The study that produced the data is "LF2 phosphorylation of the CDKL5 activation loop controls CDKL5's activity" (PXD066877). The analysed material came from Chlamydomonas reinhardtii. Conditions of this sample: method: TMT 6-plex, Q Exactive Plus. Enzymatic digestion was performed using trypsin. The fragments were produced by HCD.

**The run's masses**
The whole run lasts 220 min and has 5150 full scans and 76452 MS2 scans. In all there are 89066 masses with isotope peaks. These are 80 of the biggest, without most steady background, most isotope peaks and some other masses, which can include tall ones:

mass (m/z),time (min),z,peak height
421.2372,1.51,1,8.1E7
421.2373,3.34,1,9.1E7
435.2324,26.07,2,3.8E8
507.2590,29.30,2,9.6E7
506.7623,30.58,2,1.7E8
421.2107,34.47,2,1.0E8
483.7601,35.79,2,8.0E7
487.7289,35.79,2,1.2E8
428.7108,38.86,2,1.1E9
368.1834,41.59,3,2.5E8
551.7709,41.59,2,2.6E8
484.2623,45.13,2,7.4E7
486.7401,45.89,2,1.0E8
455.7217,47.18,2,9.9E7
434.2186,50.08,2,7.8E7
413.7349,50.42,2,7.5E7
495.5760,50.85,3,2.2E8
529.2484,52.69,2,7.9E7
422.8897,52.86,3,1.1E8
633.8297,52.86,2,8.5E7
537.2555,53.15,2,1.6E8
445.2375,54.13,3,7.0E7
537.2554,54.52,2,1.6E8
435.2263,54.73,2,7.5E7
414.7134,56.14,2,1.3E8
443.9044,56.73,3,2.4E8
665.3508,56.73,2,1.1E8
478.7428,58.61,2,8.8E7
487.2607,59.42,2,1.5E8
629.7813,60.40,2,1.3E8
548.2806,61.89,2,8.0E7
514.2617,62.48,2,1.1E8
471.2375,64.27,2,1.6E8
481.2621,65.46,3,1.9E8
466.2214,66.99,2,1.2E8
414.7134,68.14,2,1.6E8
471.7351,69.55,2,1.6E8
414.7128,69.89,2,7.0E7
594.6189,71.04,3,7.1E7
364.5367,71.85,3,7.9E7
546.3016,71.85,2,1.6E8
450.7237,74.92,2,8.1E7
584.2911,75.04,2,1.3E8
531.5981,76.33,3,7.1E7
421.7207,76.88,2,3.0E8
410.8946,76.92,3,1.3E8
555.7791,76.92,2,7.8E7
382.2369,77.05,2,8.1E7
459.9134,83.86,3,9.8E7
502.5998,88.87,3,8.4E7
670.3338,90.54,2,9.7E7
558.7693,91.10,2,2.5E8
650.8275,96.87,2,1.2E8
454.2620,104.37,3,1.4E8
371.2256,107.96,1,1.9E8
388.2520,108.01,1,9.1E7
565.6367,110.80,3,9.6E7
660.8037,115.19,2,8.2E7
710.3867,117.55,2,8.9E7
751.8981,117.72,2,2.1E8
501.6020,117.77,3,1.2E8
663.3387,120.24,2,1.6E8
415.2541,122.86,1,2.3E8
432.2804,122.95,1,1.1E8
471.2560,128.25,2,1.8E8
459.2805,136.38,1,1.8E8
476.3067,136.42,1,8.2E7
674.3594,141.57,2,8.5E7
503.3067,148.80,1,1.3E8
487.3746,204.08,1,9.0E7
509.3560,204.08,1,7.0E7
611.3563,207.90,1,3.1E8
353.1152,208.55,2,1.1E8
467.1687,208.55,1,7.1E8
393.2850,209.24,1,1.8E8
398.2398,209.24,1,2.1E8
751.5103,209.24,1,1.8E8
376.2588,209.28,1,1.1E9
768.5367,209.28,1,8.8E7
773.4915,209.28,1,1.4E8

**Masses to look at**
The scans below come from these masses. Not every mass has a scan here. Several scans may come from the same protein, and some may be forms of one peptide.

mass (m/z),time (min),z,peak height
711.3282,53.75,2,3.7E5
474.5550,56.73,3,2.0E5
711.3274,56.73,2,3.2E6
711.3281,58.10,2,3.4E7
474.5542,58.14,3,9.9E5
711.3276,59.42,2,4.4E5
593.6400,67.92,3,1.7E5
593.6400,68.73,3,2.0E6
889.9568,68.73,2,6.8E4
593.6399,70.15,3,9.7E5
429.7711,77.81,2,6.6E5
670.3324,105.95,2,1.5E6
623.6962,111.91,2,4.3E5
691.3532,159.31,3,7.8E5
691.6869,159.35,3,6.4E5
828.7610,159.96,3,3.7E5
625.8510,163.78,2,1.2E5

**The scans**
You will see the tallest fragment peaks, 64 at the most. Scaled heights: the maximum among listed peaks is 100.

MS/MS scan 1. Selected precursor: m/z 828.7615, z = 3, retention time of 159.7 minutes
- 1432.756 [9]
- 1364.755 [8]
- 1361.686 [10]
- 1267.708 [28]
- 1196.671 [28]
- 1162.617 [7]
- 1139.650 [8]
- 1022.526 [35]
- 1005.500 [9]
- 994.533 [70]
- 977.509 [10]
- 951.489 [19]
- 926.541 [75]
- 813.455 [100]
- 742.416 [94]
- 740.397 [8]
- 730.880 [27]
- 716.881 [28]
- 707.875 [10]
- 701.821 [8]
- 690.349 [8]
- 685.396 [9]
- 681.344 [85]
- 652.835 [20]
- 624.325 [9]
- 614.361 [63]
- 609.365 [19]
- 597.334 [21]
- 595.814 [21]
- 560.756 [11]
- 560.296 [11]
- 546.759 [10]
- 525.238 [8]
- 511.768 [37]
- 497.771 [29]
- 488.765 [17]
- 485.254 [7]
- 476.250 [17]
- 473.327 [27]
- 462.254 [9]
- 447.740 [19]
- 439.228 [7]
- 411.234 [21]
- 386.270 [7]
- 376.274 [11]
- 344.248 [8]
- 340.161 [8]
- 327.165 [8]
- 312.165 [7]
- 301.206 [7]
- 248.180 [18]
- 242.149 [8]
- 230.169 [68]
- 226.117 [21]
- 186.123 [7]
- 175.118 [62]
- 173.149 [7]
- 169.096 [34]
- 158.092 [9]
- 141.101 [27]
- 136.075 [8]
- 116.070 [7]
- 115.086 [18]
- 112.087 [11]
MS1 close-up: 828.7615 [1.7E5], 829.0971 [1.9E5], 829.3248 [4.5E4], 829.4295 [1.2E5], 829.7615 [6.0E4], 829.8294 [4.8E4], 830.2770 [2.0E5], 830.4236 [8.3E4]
Labelled peaks: 175.118 is y1 +R | 614.361 is y6 | 685.396 is y7 +A | 742.416 is y8 +G | 813.455 is y9 +A | 926.541 is y10 +L | 1139.650 is y13 +GGV | 1196.671 is y14 +G | 1267.708 is y15 +A | 1364.755 is y16 +P | 386.270 is b1 +[TMT6plex]-R | 525.238 is b10^2 | 560.756 is b11^2 +A | 701.821 is b15^2 | 158.092 is y1-17 | 597.334 is y6-17 | 609.365 is b4-98 | 447.740 is b9-98^2 | 951.489 is b10-98 | 476.250 is b10-98^2 | 1022.526 is b11-98 | 511.768 is b11-98^2 | 560.296 is b12-98^2 | 595.814 is b13-98^2 | 624.325 is b14-98^2 | 652.835 is b15-98^2 | 1361.686 is b16-98 | 681.344 is b16-98^2 | 730.880 is b17-98^2 | 141.101 is internal AP-28 | 169.096 is internal AP | 226.117 is internal GAP | 242.149 is internal LAG | 327.165 is internal APAS | 340.161 is internal PAGGG | 439.228 is internal PAGGGV | 112.087 is R-17 immonium | 230.169 is whole tag
Sequences that fit:
1. [TMT6plex]-RGPS[Phospho]GGGGGGAPAGGGVLAGAPASALR - very strong

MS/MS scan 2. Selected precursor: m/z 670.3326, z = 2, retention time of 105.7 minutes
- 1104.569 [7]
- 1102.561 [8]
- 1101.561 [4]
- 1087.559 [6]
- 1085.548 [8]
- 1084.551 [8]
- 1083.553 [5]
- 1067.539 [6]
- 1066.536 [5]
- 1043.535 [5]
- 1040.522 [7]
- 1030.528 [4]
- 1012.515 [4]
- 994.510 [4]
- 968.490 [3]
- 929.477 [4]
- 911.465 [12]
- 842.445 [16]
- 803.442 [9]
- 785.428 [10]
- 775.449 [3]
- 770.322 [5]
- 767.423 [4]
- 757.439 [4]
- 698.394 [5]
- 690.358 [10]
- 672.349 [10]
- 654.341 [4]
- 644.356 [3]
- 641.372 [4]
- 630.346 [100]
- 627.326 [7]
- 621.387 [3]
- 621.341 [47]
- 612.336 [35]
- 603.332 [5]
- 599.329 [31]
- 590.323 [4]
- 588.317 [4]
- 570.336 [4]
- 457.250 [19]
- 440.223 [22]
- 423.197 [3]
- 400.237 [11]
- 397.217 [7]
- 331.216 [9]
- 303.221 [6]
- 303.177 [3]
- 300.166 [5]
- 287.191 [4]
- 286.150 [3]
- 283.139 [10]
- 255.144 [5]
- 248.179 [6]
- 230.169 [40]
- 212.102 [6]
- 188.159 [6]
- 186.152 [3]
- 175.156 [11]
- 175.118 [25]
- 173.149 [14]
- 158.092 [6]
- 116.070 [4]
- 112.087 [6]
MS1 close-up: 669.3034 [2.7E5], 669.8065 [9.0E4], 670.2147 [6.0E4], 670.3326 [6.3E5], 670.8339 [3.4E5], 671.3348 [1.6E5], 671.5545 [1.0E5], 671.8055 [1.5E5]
Labelled peaks: 175.118 is y1 +R | 303.177 is y3 +GA | 457.250 is y5 +PG | 570.336 is y6 +L | 641.372 is y7 +A | 698.394 is y8 +G | 785.428 is y9 +S | 842.445 is y10 +G | 331.216 is b1 +[TMT6plex]-T | 770.322 is b6 | 158.092 is y1-17 | 286.150 is y3-17 | 440.223 is y5-17 | 911.465 is y11-98 | 400.237 is b2-98 | 672.349 is b6-98 | 303.221 is a1 | 621.341 is prec-98^2 | 212.102 is internal PGG | 283.139 is internal PGGA | 112.087 is R-17 immonium | 230.169 is whole tag
Sequences that fit:
1. [TMT6plex]-TS[Phospho]GSGALPGGAR - strong

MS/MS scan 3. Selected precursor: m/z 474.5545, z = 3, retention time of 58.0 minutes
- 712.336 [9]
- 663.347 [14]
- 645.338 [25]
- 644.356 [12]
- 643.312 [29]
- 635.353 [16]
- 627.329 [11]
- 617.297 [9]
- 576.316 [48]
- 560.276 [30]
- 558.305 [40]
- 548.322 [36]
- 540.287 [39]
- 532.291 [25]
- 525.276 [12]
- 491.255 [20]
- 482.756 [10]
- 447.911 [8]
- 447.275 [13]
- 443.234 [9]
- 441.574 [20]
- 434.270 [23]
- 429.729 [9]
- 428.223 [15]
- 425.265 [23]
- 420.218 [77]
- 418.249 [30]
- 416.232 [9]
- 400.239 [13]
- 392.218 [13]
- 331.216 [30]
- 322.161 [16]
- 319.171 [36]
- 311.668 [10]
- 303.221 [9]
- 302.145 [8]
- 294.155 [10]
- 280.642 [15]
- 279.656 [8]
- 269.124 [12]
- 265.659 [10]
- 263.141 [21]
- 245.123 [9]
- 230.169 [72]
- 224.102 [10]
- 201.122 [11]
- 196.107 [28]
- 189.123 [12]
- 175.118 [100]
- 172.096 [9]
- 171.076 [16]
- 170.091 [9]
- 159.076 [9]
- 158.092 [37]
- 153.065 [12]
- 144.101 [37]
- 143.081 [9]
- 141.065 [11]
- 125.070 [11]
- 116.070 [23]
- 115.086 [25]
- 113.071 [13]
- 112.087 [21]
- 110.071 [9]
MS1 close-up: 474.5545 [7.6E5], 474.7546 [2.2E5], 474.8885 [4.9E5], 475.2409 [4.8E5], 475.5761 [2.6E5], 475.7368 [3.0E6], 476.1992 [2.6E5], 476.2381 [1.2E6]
Labelled peaks: 175.118 is y1 +R | 319.171 is y3 +GS | 420.218 is y4 +T | 491.255 is y5 +A | 331.216 is b1 +[TMT6plex]-T | 418.249 is b2 +S | 576.316 is b4 +GT | 663.347 is b5 +S | 158.092 is y1-17 | 245.123 is y2-17 | 302.145 is y3-17 | 560.276 is y6-98 | 280.642 is y6-98^2 | 400.239 is b2-18 | 558.305 is b4-18 | 645.338 is b5-18 | 303.221 is a1 | 447.275 is a3 | 548.322 is a4 | 635.353 is a5 | 141.065 is internal GT-18 | 159.076 is internal GT | 112.087 is R-17 immonium | 230.169 is whole tag
Sequences that fit:
1. [TMT6plex]-TSGTSTS[Phospho]ATGSR - very strong

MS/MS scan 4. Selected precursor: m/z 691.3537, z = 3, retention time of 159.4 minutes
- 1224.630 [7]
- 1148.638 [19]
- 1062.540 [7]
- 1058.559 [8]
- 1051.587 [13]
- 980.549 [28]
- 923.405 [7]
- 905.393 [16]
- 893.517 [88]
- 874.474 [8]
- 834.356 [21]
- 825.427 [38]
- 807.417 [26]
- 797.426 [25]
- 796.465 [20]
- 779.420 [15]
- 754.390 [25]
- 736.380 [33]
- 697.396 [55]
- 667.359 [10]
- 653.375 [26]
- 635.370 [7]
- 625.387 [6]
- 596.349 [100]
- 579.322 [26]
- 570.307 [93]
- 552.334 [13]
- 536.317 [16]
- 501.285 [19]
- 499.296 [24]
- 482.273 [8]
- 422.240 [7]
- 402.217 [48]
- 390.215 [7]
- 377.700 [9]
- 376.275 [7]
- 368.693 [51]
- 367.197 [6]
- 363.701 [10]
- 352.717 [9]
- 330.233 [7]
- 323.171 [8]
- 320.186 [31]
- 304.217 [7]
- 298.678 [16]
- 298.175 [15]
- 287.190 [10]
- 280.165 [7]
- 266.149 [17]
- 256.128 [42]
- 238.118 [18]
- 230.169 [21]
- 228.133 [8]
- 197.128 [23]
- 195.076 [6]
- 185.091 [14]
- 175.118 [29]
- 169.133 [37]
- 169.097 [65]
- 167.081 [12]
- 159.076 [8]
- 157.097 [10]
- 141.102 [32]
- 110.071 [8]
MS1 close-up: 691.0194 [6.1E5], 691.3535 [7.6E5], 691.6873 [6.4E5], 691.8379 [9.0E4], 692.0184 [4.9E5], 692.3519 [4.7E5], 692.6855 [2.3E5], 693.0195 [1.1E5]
Labelled peaks: 175.118 is y1 +R | 499.296 is y5 | 596.349 is y6 +P | 298.678 is y6^2 | 697.396 is y7 +T | 796.465 is y8 +V | 893.517 is y9 +P | 980.549 is y10 +S | 1051.587 is y11 +A | 1148.638 is y12 +P | 287.190 is b1 +[TMT6plex]-G | 402.217 is b2 +D | 501.285 is b3 +V | 923.405 is b7 | 482.273 is y5-17 | 579.322 is y6-17 | 570.307 is b4-98 | 667.359 is b5-98 | 754.390 is b6-98 | 834.356 is b6-18 | 825.427 is b7-98 | 905.393 is b7-18 | 141.102 is internal AP-28 | 157.097 is internal PS-28 | 159.076 is internal SA | 167.081 is internal PS-18 | 169.097 is internal AP | 169.133 is internal PV-28 | 185.091 is internal PS | 197.128 is internal PV | 228.133 is internal GAV | 238.118 is internal PSA-18 | 256.128 is internal PSA | 280.165 is internal PVT-18 | 298.175 is internal PVT | 323.171 is internal PPGA | 422.240 is internal PPGAV | 230.169 is whole tag
Sequences that fit:
1. [TMT6plex]-GDVS[Phospho]PSAPASPVTPPGAVR as its M+1 isotope - very strong

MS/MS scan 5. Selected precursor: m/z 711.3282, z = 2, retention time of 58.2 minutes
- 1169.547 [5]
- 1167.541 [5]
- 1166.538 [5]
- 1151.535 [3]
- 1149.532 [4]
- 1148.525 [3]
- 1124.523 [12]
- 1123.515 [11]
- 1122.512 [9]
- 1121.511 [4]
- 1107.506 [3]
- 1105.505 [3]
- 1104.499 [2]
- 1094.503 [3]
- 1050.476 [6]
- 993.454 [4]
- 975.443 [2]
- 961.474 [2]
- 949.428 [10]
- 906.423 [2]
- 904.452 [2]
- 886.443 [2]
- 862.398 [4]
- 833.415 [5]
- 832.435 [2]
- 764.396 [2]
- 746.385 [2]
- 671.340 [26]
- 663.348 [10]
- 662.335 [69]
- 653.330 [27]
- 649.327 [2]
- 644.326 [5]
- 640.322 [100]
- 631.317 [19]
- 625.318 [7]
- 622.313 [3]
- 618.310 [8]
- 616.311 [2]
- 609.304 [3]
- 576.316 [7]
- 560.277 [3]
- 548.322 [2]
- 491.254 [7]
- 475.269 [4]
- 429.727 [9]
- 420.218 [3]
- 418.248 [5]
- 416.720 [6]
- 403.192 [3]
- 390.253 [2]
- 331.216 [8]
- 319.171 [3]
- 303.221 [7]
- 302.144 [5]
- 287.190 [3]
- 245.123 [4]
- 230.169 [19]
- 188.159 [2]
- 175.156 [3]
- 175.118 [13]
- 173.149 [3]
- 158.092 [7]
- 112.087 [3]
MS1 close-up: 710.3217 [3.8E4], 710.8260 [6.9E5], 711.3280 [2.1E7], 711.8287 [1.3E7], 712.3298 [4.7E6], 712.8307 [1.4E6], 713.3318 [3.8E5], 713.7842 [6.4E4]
Same neutral mass as scan 3, at another charge and at about the same time. Recurring here: scan 3's b1, b2, b4, b5, y1, y3, y4 and y5.
Labelled peaks: 175.118 is y1 +R | 319.171 is y3 +GS | 420.218 is y4 +T | 491.254 is y5 +A | 331.216 is b1 +[TMT6plex]-T | 418.248 is b2 +S | 475.269 is b3 +G | 576.316 is b4 +T | 663.348 is b5 +S | 764.396 is b6 +T | 158.092 is y1-17 | 245.123 is y2-17 | 302.144 is y3-17 | 403.192 is y4-17 | 560.277 is y6-98 | 906.423 is y10-98 | 993.454 is y11-98 | 746.385 is b6-18 | 833.415 is b7-98 | 904.452 is b8-98 | 303.221 is a1 | 390.253 is a2 | 548.322 is a4 | 662.335 is prec-98^2 | 112.087 is R-17 immonium | 230.169 is whole tag
Sequences that fit:
1. [TMT6plex]-TSGTSTS[Phospho]ATGSR - very strong

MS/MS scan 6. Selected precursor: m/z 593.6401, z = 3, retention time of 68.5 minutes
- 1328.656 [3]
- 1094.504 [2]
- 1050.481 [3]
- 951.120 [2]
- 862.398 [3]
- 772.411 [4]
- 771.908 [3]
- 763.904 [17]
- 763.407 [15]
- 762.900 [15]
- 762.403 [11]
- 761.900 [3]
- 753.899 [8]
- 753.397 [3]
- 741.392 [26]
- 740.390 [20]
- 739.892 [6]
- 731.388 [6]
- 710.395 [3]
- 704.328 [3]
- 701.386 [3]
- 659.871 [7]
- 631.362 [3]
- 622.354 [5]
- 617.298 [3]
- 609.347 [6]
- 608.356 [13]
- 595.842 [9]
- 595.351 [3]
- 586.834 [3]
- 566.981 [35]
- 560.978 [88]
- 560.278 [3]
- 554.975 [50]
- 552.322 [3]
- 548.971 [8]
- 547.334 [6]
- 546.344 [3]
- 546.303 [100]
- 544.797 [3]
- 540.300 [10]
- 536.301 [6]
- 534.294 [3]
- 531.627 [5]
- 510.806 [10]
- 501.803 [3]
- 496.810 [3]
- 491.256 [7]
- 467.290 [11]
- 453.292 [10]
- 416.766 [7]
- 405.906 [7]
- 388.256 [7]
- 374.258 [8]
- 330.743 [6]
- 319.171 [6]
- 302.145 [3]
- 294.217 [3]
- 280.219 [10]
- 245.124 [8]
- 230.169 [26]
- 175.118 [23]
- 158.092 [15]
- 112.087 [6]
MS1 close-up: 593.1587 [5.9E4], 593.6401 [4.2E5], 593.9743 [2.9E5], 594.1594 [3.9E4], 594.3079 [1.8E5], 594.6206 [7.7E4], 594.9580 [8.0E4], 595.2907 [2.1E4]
Labelled peaks: 175.118 is y1 +R | 319.171 is y3 +GS | 491.256 is y5 +AT | 294.217 is b1^2 +[TMT6plex]-K[TMT6plex] | 388.256 is b3^2 +TS | 416.766 is b4^2 +G | 467.290 is b5^2 +T | 158.092 is y1-17 | 245.124 is y2-17 | 302.145 is y3-17 | 560.278 is y6-18 | 1094.504 is y12-98 | 501.803 is b6-98^2 | 552.322 is b7-98^2 | 595.842 is b8-98^2 | 631.362 is b9-98^2 | 710.395 is b11-98^2 | 560.978 is prec-98^3 | 112.087 is R-17 immonium | 230.169 is whole tag
Sequences that fit:
1. [TMT6plex]-K[TMT6plex]TSGTS[Phospho]TSATGSR - very weak
2. [TMT6plex]-K[TMT6plex]TSGTSTS[Phospho]ATGSR - very weak
3. [TMT6plex]-K[TMT6plex]TSGTST[Phospho]SATGSR - very weak
Same sequence; the site is what is uncertain.

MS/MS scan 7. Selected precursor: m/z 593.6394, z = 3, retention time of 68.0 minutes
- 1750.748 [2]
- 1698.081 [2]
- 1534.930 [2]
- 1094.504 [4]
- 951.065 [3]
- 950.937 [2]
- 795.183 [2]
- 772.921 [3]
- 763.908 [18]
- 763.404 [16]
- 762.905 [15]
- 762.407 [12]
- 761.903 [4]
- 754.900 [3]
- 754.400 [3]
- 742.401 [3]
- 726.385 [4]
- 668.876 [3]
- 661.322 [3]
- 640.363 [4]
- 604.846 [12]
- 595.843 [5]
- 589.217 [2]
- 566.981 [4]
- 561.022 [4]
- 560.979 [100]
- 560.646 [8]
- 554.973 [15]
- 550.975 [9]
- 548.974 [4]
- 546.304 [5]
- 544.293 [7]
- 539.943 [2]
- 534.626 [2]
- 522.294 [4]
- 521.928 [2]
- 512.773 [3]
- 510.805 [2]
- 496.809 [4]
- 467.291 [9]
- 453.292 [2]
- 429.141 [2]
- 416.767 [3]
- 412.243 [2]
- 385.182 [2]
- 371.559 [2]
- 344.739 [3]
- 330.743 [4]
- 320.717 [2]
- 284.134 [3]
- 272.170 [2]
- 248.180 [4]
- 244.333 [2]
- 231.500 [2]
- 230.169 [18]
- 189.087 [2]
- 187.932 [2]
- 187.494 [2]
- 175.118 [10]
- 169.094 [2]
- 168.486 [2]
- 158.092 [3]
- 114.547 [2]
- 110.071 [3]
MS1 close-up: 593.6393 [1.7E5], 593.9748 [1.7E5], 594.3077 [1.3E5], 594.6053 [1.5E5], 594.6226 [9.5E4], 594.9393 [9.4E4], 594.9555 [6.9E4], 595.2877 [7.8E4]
Labelled peaks: 175.118 is y1 +R | 344.739 is b2^2 +[TMT6plex]-K[TMT6plex]T | 416.767 is b4^2 +SG | 467.291 is b5^2 +T | 510.805 is b6^2 +S | 604.846 is b8^2 +TS | 640.363 is b9^2 +A | 158.092 is y1-17 | 661.322 is y7-98 | 1094.504 is y12-98 | 595.843 is b8-18^2 | 560.979 is prec-98^3 | 230.169 is whole tag
Sequences that fit:
1. [TMT6plex]-K[TMT6plex]TSGTSTSATGS[Phospho]R - weak
2. [TMT6plex]-K[TMT6plex]TSGTSTSAT[Phospho]GSR - very weak
3. [TMT6plex]-K[TMT6plex]TSGTSTS[Phospho]ATGSR - very weak
4. [TMT6plex]-K[TMT6plex]TSGTST[Phospho]SATGSR - very weak
Same sequence; the site is what is uncertain.

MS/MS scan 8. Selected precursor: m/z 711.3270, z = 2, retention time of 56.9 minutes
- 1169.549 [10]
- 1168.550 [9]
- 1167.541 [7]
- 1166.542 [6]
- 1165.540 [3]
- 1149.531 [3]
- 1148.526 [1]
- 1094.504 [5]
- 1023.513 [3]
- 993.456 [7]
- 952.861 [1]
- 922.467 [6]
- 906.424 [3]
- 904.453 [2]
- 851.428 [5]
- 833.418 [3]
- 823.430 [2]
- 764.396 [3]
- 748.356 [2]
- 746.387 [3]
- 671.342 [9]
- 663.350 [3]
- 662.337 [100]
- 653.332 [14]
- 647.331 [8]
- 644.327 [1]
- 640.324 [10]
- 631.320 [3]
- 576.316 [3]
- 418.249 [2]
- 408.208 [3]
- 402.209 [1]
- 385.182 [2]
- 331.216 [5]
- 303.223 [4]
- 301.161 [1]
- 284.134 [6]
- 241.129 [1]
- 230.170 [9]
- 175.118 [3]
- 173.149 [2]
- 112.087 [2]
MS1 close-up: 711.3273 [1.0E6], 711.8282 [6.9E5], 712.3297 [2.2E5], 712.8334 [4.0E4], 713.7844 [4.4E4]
The same neutral mass as scan 3, in a different charge state. A modification may sit on another residue here, which would move the fragments between the two sites. Shared peaks include scan 3's b1, b2, b4, b5 and y1.
Labelled peaks: 175.118 is y1 +R | 331.216 is b1 +[TMT6plex]-T | 418.249 is b2 +S | 576.316 is b4 +GT | 663.350 is b5 +S | 764.396 is b6 +T | 851.428 is b7 +S | 922.467 is b8 +A | 1023.513 is b9 +T | 301.161 is y3-98 | 402.209 is y4-98 | 748.356 is y8-98 | 906.424 is y10-98 | 993.456 is y11-98 | 746.387 is b6-18 | 833.418 is b7-18 | 904.453 is b8-18 | 303.223 is a1 | 823.430 is a7 | 662.337 is prec-98^2 | 112.087 is R-17 immonium | 230.170 is whole tag
Sequences that fit:
1. [TMT6plex]-TSGTSTSATGS[Phospho]R - very strong

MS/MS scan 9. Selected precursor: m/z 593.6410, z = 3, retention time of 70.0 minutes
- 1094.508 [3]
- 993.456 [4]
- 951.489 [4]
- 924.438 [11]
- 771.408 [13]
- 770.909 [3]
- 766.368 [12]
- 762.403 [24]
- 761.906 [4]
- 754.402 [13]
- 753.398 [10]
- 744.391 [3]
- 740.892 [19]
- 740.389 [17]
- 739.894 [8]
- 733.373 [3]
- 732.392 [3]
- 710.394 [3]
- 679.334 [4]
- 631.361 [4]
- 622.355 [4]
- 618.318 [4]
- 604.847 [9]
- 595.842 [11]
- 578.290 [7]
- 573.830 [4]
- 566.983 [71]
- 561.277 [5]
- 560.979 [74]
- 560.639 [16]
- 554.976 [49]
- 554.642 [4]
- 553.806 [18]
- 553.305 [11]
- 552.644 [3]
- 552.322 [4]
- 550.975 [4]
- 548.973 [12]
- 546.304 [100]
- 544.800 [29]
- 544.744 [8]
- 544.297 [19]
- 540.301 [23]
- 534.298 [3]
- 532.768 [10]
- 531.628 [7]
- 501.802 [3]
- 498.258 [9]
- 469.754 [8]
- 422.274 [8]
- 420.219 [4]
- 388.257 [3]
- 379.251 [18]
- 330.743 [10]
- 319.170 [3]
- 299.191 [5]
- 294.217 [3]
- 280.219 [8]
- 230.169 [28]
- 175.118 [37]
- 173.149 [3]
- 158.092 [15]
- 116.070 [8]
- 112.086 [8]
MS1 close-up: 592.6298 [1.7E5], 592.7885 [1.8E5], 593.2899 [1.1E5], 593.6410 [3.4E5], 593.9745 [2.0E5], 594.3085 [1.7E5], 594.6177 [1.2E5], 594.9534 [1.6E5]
Compared with scan 5, the neutral mass is about 357.26 Da heavier. The peaks in common include scan 5's y1, y3 and y4.
Labelled peaks: 175.118 is y1 +R | 319.170 is y3 +GS | 420.219 is y4 +T | 578.290 is y6 +SA | 679.334 is y7 +T | 766.368 is y8 +S | 924.438 is y10 +GT | 294.217 is b1^2 +[TMT6plex]-K[TMT6plex] | 158.092 is y1-17 | 993.456 is y11-98 | 1094.508 is y12-98 | 379.251 is b3-98^2 | 501.802 is b6-98^2 | 552.322 is b7-98^2 | 595.842 is b8-98^2 | 631.361 is b9-98^2 | 710.394 is b11-98^2 | 560.979 is prec-98^3 | 112.086 is R-17 immonium | 230.169 is whole tag
Sequences that fit:
1. [TMT6plex]-K[TMT6plex]TS[Phospho]GTSTSATGSR - strong
2. [TMT6plex]-K[TMT6plex]TSGT[Phospho]STSATGSR - very weak
3. [TMT6plex]-K[TMT6plex]T[Phospho]SGTSTSATGSR - very weak
Same sequence; the site is what is uncertain.

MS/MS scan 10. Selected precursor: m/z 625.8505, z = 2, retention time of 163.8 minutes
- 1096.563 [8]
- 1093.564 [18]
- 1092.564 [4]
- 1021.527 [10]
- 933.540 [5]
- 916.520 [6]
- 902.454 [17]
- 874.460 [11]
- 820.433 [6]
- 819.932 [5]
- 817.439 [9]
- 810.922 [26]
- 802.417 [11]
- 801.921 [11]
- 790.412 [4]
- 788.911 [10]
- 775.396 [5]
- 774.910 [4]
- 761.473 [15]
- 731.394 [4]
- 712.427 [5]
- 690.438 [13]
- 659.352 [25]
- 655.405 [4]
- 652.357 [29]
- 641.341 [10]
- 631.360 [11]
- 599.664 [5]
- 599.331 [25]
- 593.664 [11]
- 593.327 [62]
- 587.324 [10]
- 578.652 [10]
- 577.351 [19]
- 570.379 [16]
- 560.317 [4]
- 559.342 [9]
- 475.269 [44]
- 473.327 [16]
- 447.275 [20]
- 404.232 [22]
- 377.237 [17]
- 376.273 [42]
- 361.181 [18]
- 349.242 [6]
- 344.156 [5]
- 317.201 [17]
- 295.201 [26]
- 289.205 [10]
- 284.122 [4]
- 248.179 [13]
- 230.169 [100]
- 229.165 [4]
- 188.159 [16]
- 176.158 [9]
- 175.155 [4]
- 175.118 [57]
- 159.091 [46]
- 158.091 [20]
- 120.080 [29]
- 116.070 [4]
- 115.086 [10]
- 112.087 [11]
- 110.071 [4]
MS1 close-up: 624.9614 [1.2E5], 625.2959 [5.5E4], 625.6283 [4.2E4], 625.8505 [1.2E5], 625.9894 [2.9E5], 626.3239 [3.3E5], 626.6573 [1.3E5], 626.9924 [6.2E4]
Labelled peaks: 175.118 is y1 +R | 361.181 is y3 +GE | 775.396 is y7 | 874.460 is y8 +V | 377.237 is b1 +[TMT6plex]-F | 577.351 is b3 +VT | 690.438 is b4 +L | 761.473 is b5 +A | 158.091 is y1-17 | 344.156 is y3-17 | 559.342 is b3-18 | 349.242 is a1 | 112.087 is R-17 immonium | 120.080 is F immonium | 230.169 is whole tag
Sequences that fit:
1. [TMT6plex]-FVTLAEGER - very strong

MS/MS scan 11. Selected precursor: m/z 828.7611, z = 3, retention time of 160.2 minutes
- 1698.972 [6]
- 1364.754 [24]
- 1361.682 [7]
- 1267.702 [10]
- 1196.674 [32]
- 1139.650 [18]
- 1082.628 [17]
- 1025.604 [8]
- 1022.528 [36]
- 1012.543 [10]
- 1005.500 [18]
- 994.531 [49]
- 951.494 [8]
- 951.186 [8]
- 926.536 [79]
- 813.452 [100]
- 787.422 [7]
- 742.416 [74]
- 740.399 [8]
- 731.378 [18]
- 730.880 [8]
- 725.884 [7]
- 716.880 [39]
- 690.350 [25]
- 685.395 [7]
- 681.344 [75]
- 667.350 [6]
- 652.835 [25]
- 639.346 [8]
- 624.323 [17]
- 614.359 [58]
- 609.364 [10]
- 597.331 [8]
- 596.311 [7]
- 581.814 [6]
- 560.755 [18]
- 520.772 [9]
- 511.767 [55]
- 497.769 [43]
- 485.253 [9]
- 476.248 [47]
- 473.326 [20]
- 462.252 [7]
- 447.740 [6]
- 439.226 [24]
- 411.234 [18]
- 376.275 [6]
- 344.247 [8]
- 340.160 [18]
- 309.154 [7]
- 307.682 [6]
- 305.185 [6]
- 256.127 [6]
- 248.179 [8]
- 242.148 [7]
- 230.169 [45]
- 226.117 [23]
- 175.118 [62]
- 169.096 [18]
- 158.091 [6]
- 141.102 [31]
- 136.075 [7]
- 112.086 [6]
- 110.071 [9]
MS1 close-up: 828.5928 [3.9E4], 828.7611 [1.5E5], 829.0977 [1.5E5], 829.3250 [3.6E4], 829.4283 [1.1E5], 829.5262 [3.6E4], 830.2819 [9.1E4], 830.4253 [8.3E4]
The same precursor as scan 1. Recurring here: that scan's y7, y8, y9, y10, y13, y14, y15 and y16.
Labelled peaks: 175.118 is y1 +R | 614.359 is y6 | 307.682 is y6^2 | 685.395 is y7 +A | 742.416 is y8 +G | 813.452 is y9 +A | 926.536 is y10 +L | 1025.604 is y11 +V | 1082.628 is y12 +G | 1139.650 is y13 +G | 1196.674 is y14 +G | 1267.702 is y15 +A | 1364.754 is y16 +P | 560.755 is b11^2 | 158.091 is y1-17 | 597.331 is y6-17 | 609.364 is b4-98 | 305.185 is b4-98^2 | 447.740 is b9-98^2 | 951.494 is b10-98 | 476.248 is b10-98^2 | 1022.528 is b11-98 | 511.767 is b11-98^2 | 624.323 is b14-98^2 | 652.835 is b15-98^2 | 1361.682 is b16-98 | 681.344 is b16-98^2 | 730.880 is b17-98^2 | 787.422 is b18-98^2 | 141.102 is internal AP-28 | 169.096 is internal AP | 226.117 is internal GAP | 242.148 is internal LAG | 256.127 is internal PAS | 340.160 is internal PAGGG | 439.226 is internal PAGGGV | 112.086 is R-17 immonium | 230.169 is whole tag
Sequences that fit:
1. [TMT6plex]-RGPS[Phospho]GGGGGGAPAGGGVLAGAPASALR - very strong

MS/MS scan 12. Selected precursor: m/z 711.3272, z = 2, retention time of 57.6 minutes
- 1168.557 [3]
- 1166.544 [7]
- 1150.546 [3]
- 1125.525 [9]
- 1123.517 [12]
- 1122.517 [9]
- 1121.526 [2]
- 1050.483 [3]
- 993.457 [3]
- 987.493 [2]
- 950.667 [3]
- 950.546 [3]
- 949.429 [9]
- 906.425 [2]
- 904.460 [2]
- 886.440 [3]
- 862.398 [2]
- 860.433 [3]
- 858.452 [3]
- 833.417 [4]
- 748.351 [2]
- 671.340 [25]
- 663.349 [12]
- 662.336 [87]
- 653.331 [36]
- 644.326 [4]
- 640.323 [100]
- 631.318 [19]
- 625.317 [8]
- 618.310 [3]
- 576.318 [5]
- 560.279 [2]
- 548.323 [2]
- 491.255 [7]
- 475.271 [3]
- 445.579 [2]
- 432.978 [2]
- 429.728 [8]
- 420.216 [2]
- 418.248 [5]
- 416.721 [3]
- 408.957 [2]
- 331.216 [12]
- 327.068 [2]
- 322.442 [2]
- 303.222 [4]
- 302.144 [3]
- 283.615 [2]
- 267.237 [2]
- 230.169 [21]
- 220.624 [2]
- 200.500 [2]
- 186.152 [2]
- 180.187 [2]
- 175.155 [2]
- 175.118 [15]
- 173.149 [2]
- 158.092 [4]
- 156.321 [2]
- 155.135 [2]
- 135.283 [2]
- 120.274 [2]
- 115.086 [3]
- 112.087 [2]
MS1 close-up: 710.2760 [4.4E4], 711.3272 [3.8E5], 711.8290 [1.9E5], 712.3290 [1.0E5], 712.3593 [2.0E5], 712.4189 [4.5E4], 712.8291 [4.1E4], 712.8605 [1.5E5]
The same precursor as scan 8. A modification may sit on another residue here, which would move the fragments between the two sites. The peaks in common include that scan's b1, b2, b4, b5 and y1.
Labelled peaks: 175.118 is y1 +R | 420.216 is y4 +TGS | 491.255 is y5 +A | 331.216 is b1 +[TMT6plex]-T | 418.248 is b2 +S | 475.271 is b3 +G | 576.318 is b4 +T | 663.349 is b5 +S | 158.092 is y1-17 | 302.144 is y3-17 | 560.279 is y6-98 | 748.351 is y8-98 | 906.425 is y10-98 | 993.457 is y11-98 | 833.417 is b7-98 | 904.460 is b8-98 | 303.222 is a1 | 548.323 is a4 | 662.336 is prec-98^2 | 112.087 is R-17 immonium | 230.169 is whole tag
Sequences that fit:
1. [TMT6plex]-TSGTSTS[Phospho]ATGSR - strong

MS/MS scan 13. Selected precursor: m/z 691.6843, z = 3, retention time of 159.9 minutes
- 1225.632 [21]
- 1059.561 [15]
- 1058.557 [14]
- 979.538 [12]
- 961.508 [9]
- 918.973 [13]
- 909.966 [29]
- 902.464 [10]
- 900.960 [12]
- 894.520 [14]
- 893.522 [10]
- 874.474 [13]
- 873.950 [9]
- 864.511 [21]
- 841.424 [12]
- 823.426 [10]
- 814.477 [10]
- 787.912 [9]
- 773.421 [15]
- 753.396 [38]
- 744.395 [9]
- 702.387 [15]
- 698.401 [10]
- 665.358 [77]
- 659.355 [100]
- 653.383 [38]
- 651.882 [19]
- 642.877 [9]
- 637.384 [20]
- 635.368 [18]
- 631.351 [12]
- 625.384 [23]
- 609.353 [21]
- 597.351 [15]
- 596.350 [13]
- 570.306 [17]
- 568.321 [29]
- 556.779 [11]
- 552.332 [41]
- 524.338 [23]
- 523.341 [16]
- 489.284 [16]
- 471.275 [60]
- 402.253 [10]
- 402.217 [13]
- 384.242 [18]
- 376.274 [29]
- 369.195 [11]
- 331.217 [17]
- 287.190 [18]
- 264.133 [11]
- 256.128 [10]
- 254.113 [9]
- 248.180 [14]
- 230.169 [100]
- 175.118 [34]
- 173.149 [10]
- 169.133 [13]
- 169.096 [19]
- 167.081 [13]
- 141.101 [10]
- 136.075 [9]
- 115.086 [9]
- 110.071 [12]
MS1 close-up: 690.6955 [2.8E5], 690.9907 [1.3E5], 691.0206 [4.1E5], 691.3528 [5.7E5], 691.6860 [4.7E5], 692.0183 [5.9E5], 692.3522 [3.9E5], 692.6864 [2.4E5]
Labelled peaks: 175.118 is y1 +R | 489.284 is y4 +NSL | 631.351 is y6 +AA | 702.387 is y7 +A | 773.421 is y8 +A | 874.474 is y9 +T | 961.508 is y10 +S | 1058.557 is y11 +P | 287.190 is b1 +[TMT6plex]-G | 384.242 is b2 +P | 552.332 is b4 +PA | 653.383 is b5 +T | 635.368 is b5-18 | 524.338 is a4 | 625.384 is a5 | 230.169 is whole tag | 1059.561 is y11 M+1
Sequences that fit:
1. [TMT6plex]-GPPATPPS[Phospho]PSTAAAANSLR as its M+1 isotope - very strong

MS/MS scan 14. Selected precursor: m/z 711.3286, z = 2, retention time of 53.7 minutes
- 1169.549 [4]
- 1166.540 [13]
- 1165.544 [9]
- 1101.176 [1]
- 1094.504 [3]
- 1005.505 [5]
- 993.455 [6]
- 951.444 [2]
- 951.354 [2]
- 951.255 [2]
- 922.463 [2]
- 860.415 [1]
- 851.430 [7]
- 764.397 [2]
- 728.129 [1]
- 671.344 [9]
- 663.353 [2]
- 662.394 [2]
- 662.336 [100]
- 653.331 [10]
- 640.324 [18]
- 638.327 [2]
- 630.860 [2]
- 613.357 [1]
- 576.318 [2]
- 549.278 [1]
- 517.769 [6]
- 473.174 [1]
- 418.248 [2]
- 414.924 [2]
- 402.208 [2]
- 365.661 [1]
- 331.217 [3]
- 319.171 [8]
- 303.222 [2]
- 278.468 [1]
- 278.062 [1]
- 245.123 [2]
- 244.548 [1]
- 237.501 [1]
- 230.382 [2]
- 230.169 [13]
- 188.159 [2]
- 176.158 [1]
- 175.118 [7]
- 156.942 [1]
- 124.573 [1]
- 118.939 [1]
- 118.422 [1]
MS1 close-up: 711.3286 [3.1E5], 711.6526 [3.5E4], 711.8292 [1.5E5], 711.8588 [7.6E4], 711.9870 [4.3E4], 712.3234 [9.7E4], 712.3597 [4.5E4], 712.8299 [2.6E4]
The same precursor as scan 5, but 5 min earlier. A modification may sit on another residue here, which would move the fragments between the two sites. The peaks in common include scan 5's b1, b2, b4, b5, b6, y1 and y3.
Labelled peaks: 175.118 is y1 +R | 319.171 is y3 +GS | 331.217 is b1 +[TMT6plex]-T | 418.248 is b2 +S | 576.318 is b4 +GT | 663.353 is b5 +S | 764.397 is b6 +T | 851.430 is b7 +S | 922.463 is b8 +A | 245.123 is y2-17 | 402.208 is y4-98 | 993.455 is y11-98 | 1005.505 is b9-98 | 303.222 is a1 | 662.336 is prec-98^2 | 230.169 is whole tag
Sequences that fit:
1. [TMT6plex]-TSGTSTSAT[Phospho]GSR - very strong

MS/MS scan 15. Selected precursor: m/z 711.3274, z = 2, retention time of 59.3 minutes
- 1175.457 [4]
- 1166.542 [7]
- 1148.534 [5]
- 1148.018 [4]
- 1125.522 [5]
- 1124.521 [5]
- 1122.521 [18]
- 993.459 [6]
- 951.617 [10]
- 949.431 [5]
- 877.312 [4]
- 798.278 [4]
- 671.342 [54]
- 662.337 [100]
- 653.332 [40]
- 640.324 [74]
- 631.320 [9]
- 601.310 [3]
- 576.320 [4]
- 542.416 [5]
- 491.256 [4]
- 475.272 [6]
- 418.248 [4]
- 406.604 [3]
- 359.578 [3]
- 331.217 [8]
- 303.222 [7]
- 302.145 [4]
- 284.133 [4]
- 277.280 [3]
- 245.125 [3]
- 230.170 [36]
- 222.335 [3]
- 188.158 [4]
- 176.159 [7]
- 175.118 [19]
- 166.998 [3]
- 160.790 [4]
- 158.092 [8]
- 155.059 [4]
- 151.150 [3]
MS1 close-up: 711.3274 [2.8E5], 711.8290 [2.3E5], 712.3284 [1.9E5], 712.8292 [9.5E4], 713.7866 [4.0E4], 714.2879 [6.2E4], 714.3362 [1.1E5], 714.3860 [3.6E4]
Labelled peaks: 175.118 is y1 +R | 491.256 is y5 | 331.217 is b1 +[TMT6plex]-T | 418.248 is b2 +S | 475.272 is b3 +G | 576.320 is b4 +T | 158.092 is y1-17 | 245.125 is y2-17 | 302.145 is y3-17 | 993.459 is y11-98 | 303.222 is a1 | 662.337 is prec-98^2 | 230.170 is whole tag
Sequences that fit:
1. [TMT6plex]-TSGTS[Phospho]TSATGSR - weak
2. [TMT6plex]-TSGTSTS[Phospho]ATGSR - very weak
3. [TMT6plex]-TSGTST[Phospho]SATGSR - very weak
Same sequence; the site is what is uncertain.

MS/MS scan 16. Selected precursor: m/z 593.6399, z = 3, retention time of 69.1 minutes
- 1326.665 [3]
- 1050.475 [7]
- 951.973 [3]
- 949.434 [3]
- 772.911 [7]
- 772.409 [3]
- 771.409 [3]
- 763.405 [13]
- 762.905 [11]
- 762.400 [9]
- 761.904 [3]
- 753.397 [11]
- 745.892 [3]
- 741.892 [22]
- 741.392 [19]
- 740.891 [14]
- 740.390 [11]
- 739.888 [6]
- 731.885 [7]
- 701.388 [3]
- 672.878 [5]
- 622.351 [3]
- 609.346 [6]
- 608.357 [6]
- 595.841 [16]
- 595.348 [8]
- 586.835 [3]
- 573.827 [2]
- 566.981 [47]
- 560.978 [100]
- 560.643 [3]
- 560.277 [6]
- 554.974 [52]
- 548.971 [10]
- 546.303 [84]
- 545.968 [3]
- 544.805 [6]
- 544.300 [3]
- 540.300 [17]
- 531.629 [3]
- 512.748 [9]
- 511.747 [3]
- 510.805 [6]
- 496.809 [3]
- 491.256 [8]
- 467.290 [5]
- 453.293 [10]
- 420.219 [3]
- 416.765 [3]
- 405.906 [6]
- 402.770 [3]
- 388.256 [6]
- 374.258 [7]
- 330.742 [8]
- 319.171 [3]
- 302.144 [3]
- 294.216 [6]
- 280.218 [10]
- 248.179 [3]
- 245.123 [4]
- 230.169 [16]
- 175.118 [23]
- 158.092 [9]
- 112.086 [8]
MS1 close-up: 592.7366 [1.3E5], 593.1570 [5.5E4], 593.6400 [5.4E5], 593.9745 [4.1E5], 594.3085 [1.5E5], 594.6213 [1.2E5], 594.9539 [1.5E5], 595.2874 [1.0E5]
Same precursor as scan 9. A modification may sit on another residue here, which would move the fragments between the two sites. Shared peaks include that scan's b1^2, y1, y3 and y4.
Labelled peaks: 175.118 is y1 +R | 319.171 is y3 +GS | 420.219 is y4 +T | 491.256 is y5 +A | 294.216 is b1^2 +[TMT6plex]-K[TMT6plex] | 388.256 is b3^2 +TS | 416.765 is b4^2 +G | 467.290 is b5^2 +T | 510.805 is b6^2 +S | 158.092 is y1-17 | 245.123 is y2-17 | 302.144 is y3-17 | 560.277 is y6-98 | 595.841 is b8-98^2 | 560.978 is prec-98^3 | 112.086 is R-17 immonium | 230.169 is whole tag
Sequences that fit:
1. [TMT6plex]-K[TMT6plex]TSGTSTS[Phospho]ATGSR - strong
2. [TMT6plex]-K[TMT6plex]TSGTST[Phospho]SATGSR - very weak
Same sequence; the site is what is uncertain.

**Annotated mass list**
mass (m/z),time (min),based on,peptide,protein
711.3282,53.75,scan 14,[TMT6plex]-TSGTSTSAT[Phospho]GSR,Cilia- and flagella-associated protein 206 (A0A2K3DUY6)
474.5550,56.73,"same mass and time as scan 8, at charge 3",[TMT6plex]-TSGTSTSATGS[Phospho]R,Cilia- and flagella-associated protein 206 (A0A2K3DUY6)
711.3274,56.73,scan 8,[TMT6plex]-TSGTSTSATGS[Phospho]R,Cilia- and flagella-associated protein 206 (A0A2K3DUY6)
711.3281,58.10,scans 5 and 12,[TMT6plex]-TSGTSTS[Phospho]ATGSR,Cilia- and flagella-associated protein 206 (A0A2K3DUY6)
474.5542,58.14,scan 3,[TMT6plex]-TSGTSTS[Phospho]ATGSR,Cilia- and flagella-associated protein 206 (A0A2K3DUY6)
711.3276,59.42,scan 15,[TMT6plex]-TSGTS[Phospho]TSATGSR (site uncertain),Cilia- and flagella-associated protein 206 (A0A2K3DUY6)
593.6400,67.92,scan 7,[TMT6plex]-K[TMT6plex]TSGTSTSATGS[Phospho]R (site uncertain),Cilia- and flagella-associated protein 206 (A0A2K3DUY6)
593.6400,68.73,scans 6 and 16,[TMT6plex]-K[TMT6plex]TSGTSTS[Phospho]ATGSR (site uncertain),Cilia- and flagella-associated protein 206 (A0A2K3DUY6)
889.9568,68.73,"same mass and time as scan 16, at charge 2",[TMT6plex]-K[TMT6plex]TSGTSTS[Phospho]ATGSR (site uncertain),Cilia- and flagella-associated protein 206 (A0A2K3DUY6)
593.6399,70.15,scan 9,[TMT6plex]-K[TMT6plex]TS[Phospho]GTSTSATGSR (site uncertain),Cilia- and flagella-associated protein 206 (A0A2K3DUY6)
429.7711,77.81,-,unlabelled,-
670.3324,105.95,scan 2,[TMT6plex]-TS[Phospho]GSGALPGGAR,Nephrocystin 3-like N-terminal domain-containing protein (A0A2K3DC79)
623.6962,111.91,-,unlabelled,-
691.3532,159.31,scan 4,[TMT6plex]-GDVS[Phospho]PSAPASPVTPPGAVR as its M+1 isotope,Nephrocystin 3-like N-terminal domain-containing protein (A0A2K3DC79)
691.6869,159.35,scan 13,[TMT6plex]-GPPATPPS[Phospho]PSTAAAANSLR as its M+1 isotope,Nephrocystin 3-like N-terminal domain-containing protein (A0A2K3DC79)
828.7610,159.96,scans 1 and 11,[TMT6plex]-RGPS[Phospho]GGGGGGAPAGGGVLAGAPASALR,Nephrocystin 3-like N-terminal domain-containing protein (A0A2K3DC79)
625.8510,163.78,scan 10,[TMT6plex]-FVTLAEGER,Cilia- and flagella-associated protein 206 (A0A2K3DUY6)

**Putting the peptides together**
- Scans 1, 2, 4, 11 and 13: 4 peptides of Nephrocystin 3-like N-terminal domain-containing protein (CHLRE_10g465650v5, A0A2K3DC79). These scans cover residues 34-45, 256-301 and 371-389 of its 2311 residues.
- Scans 3, 5, 6, 7, 8, 9, 10, 12, 14, 15 and 16: 3 peptides of Cilia- and flagella-associated protein 206 (CHLRE_04g230340v5, A0A2K3DUY6). These scans cover residues 156-164 and 390-402 of its 691 residues.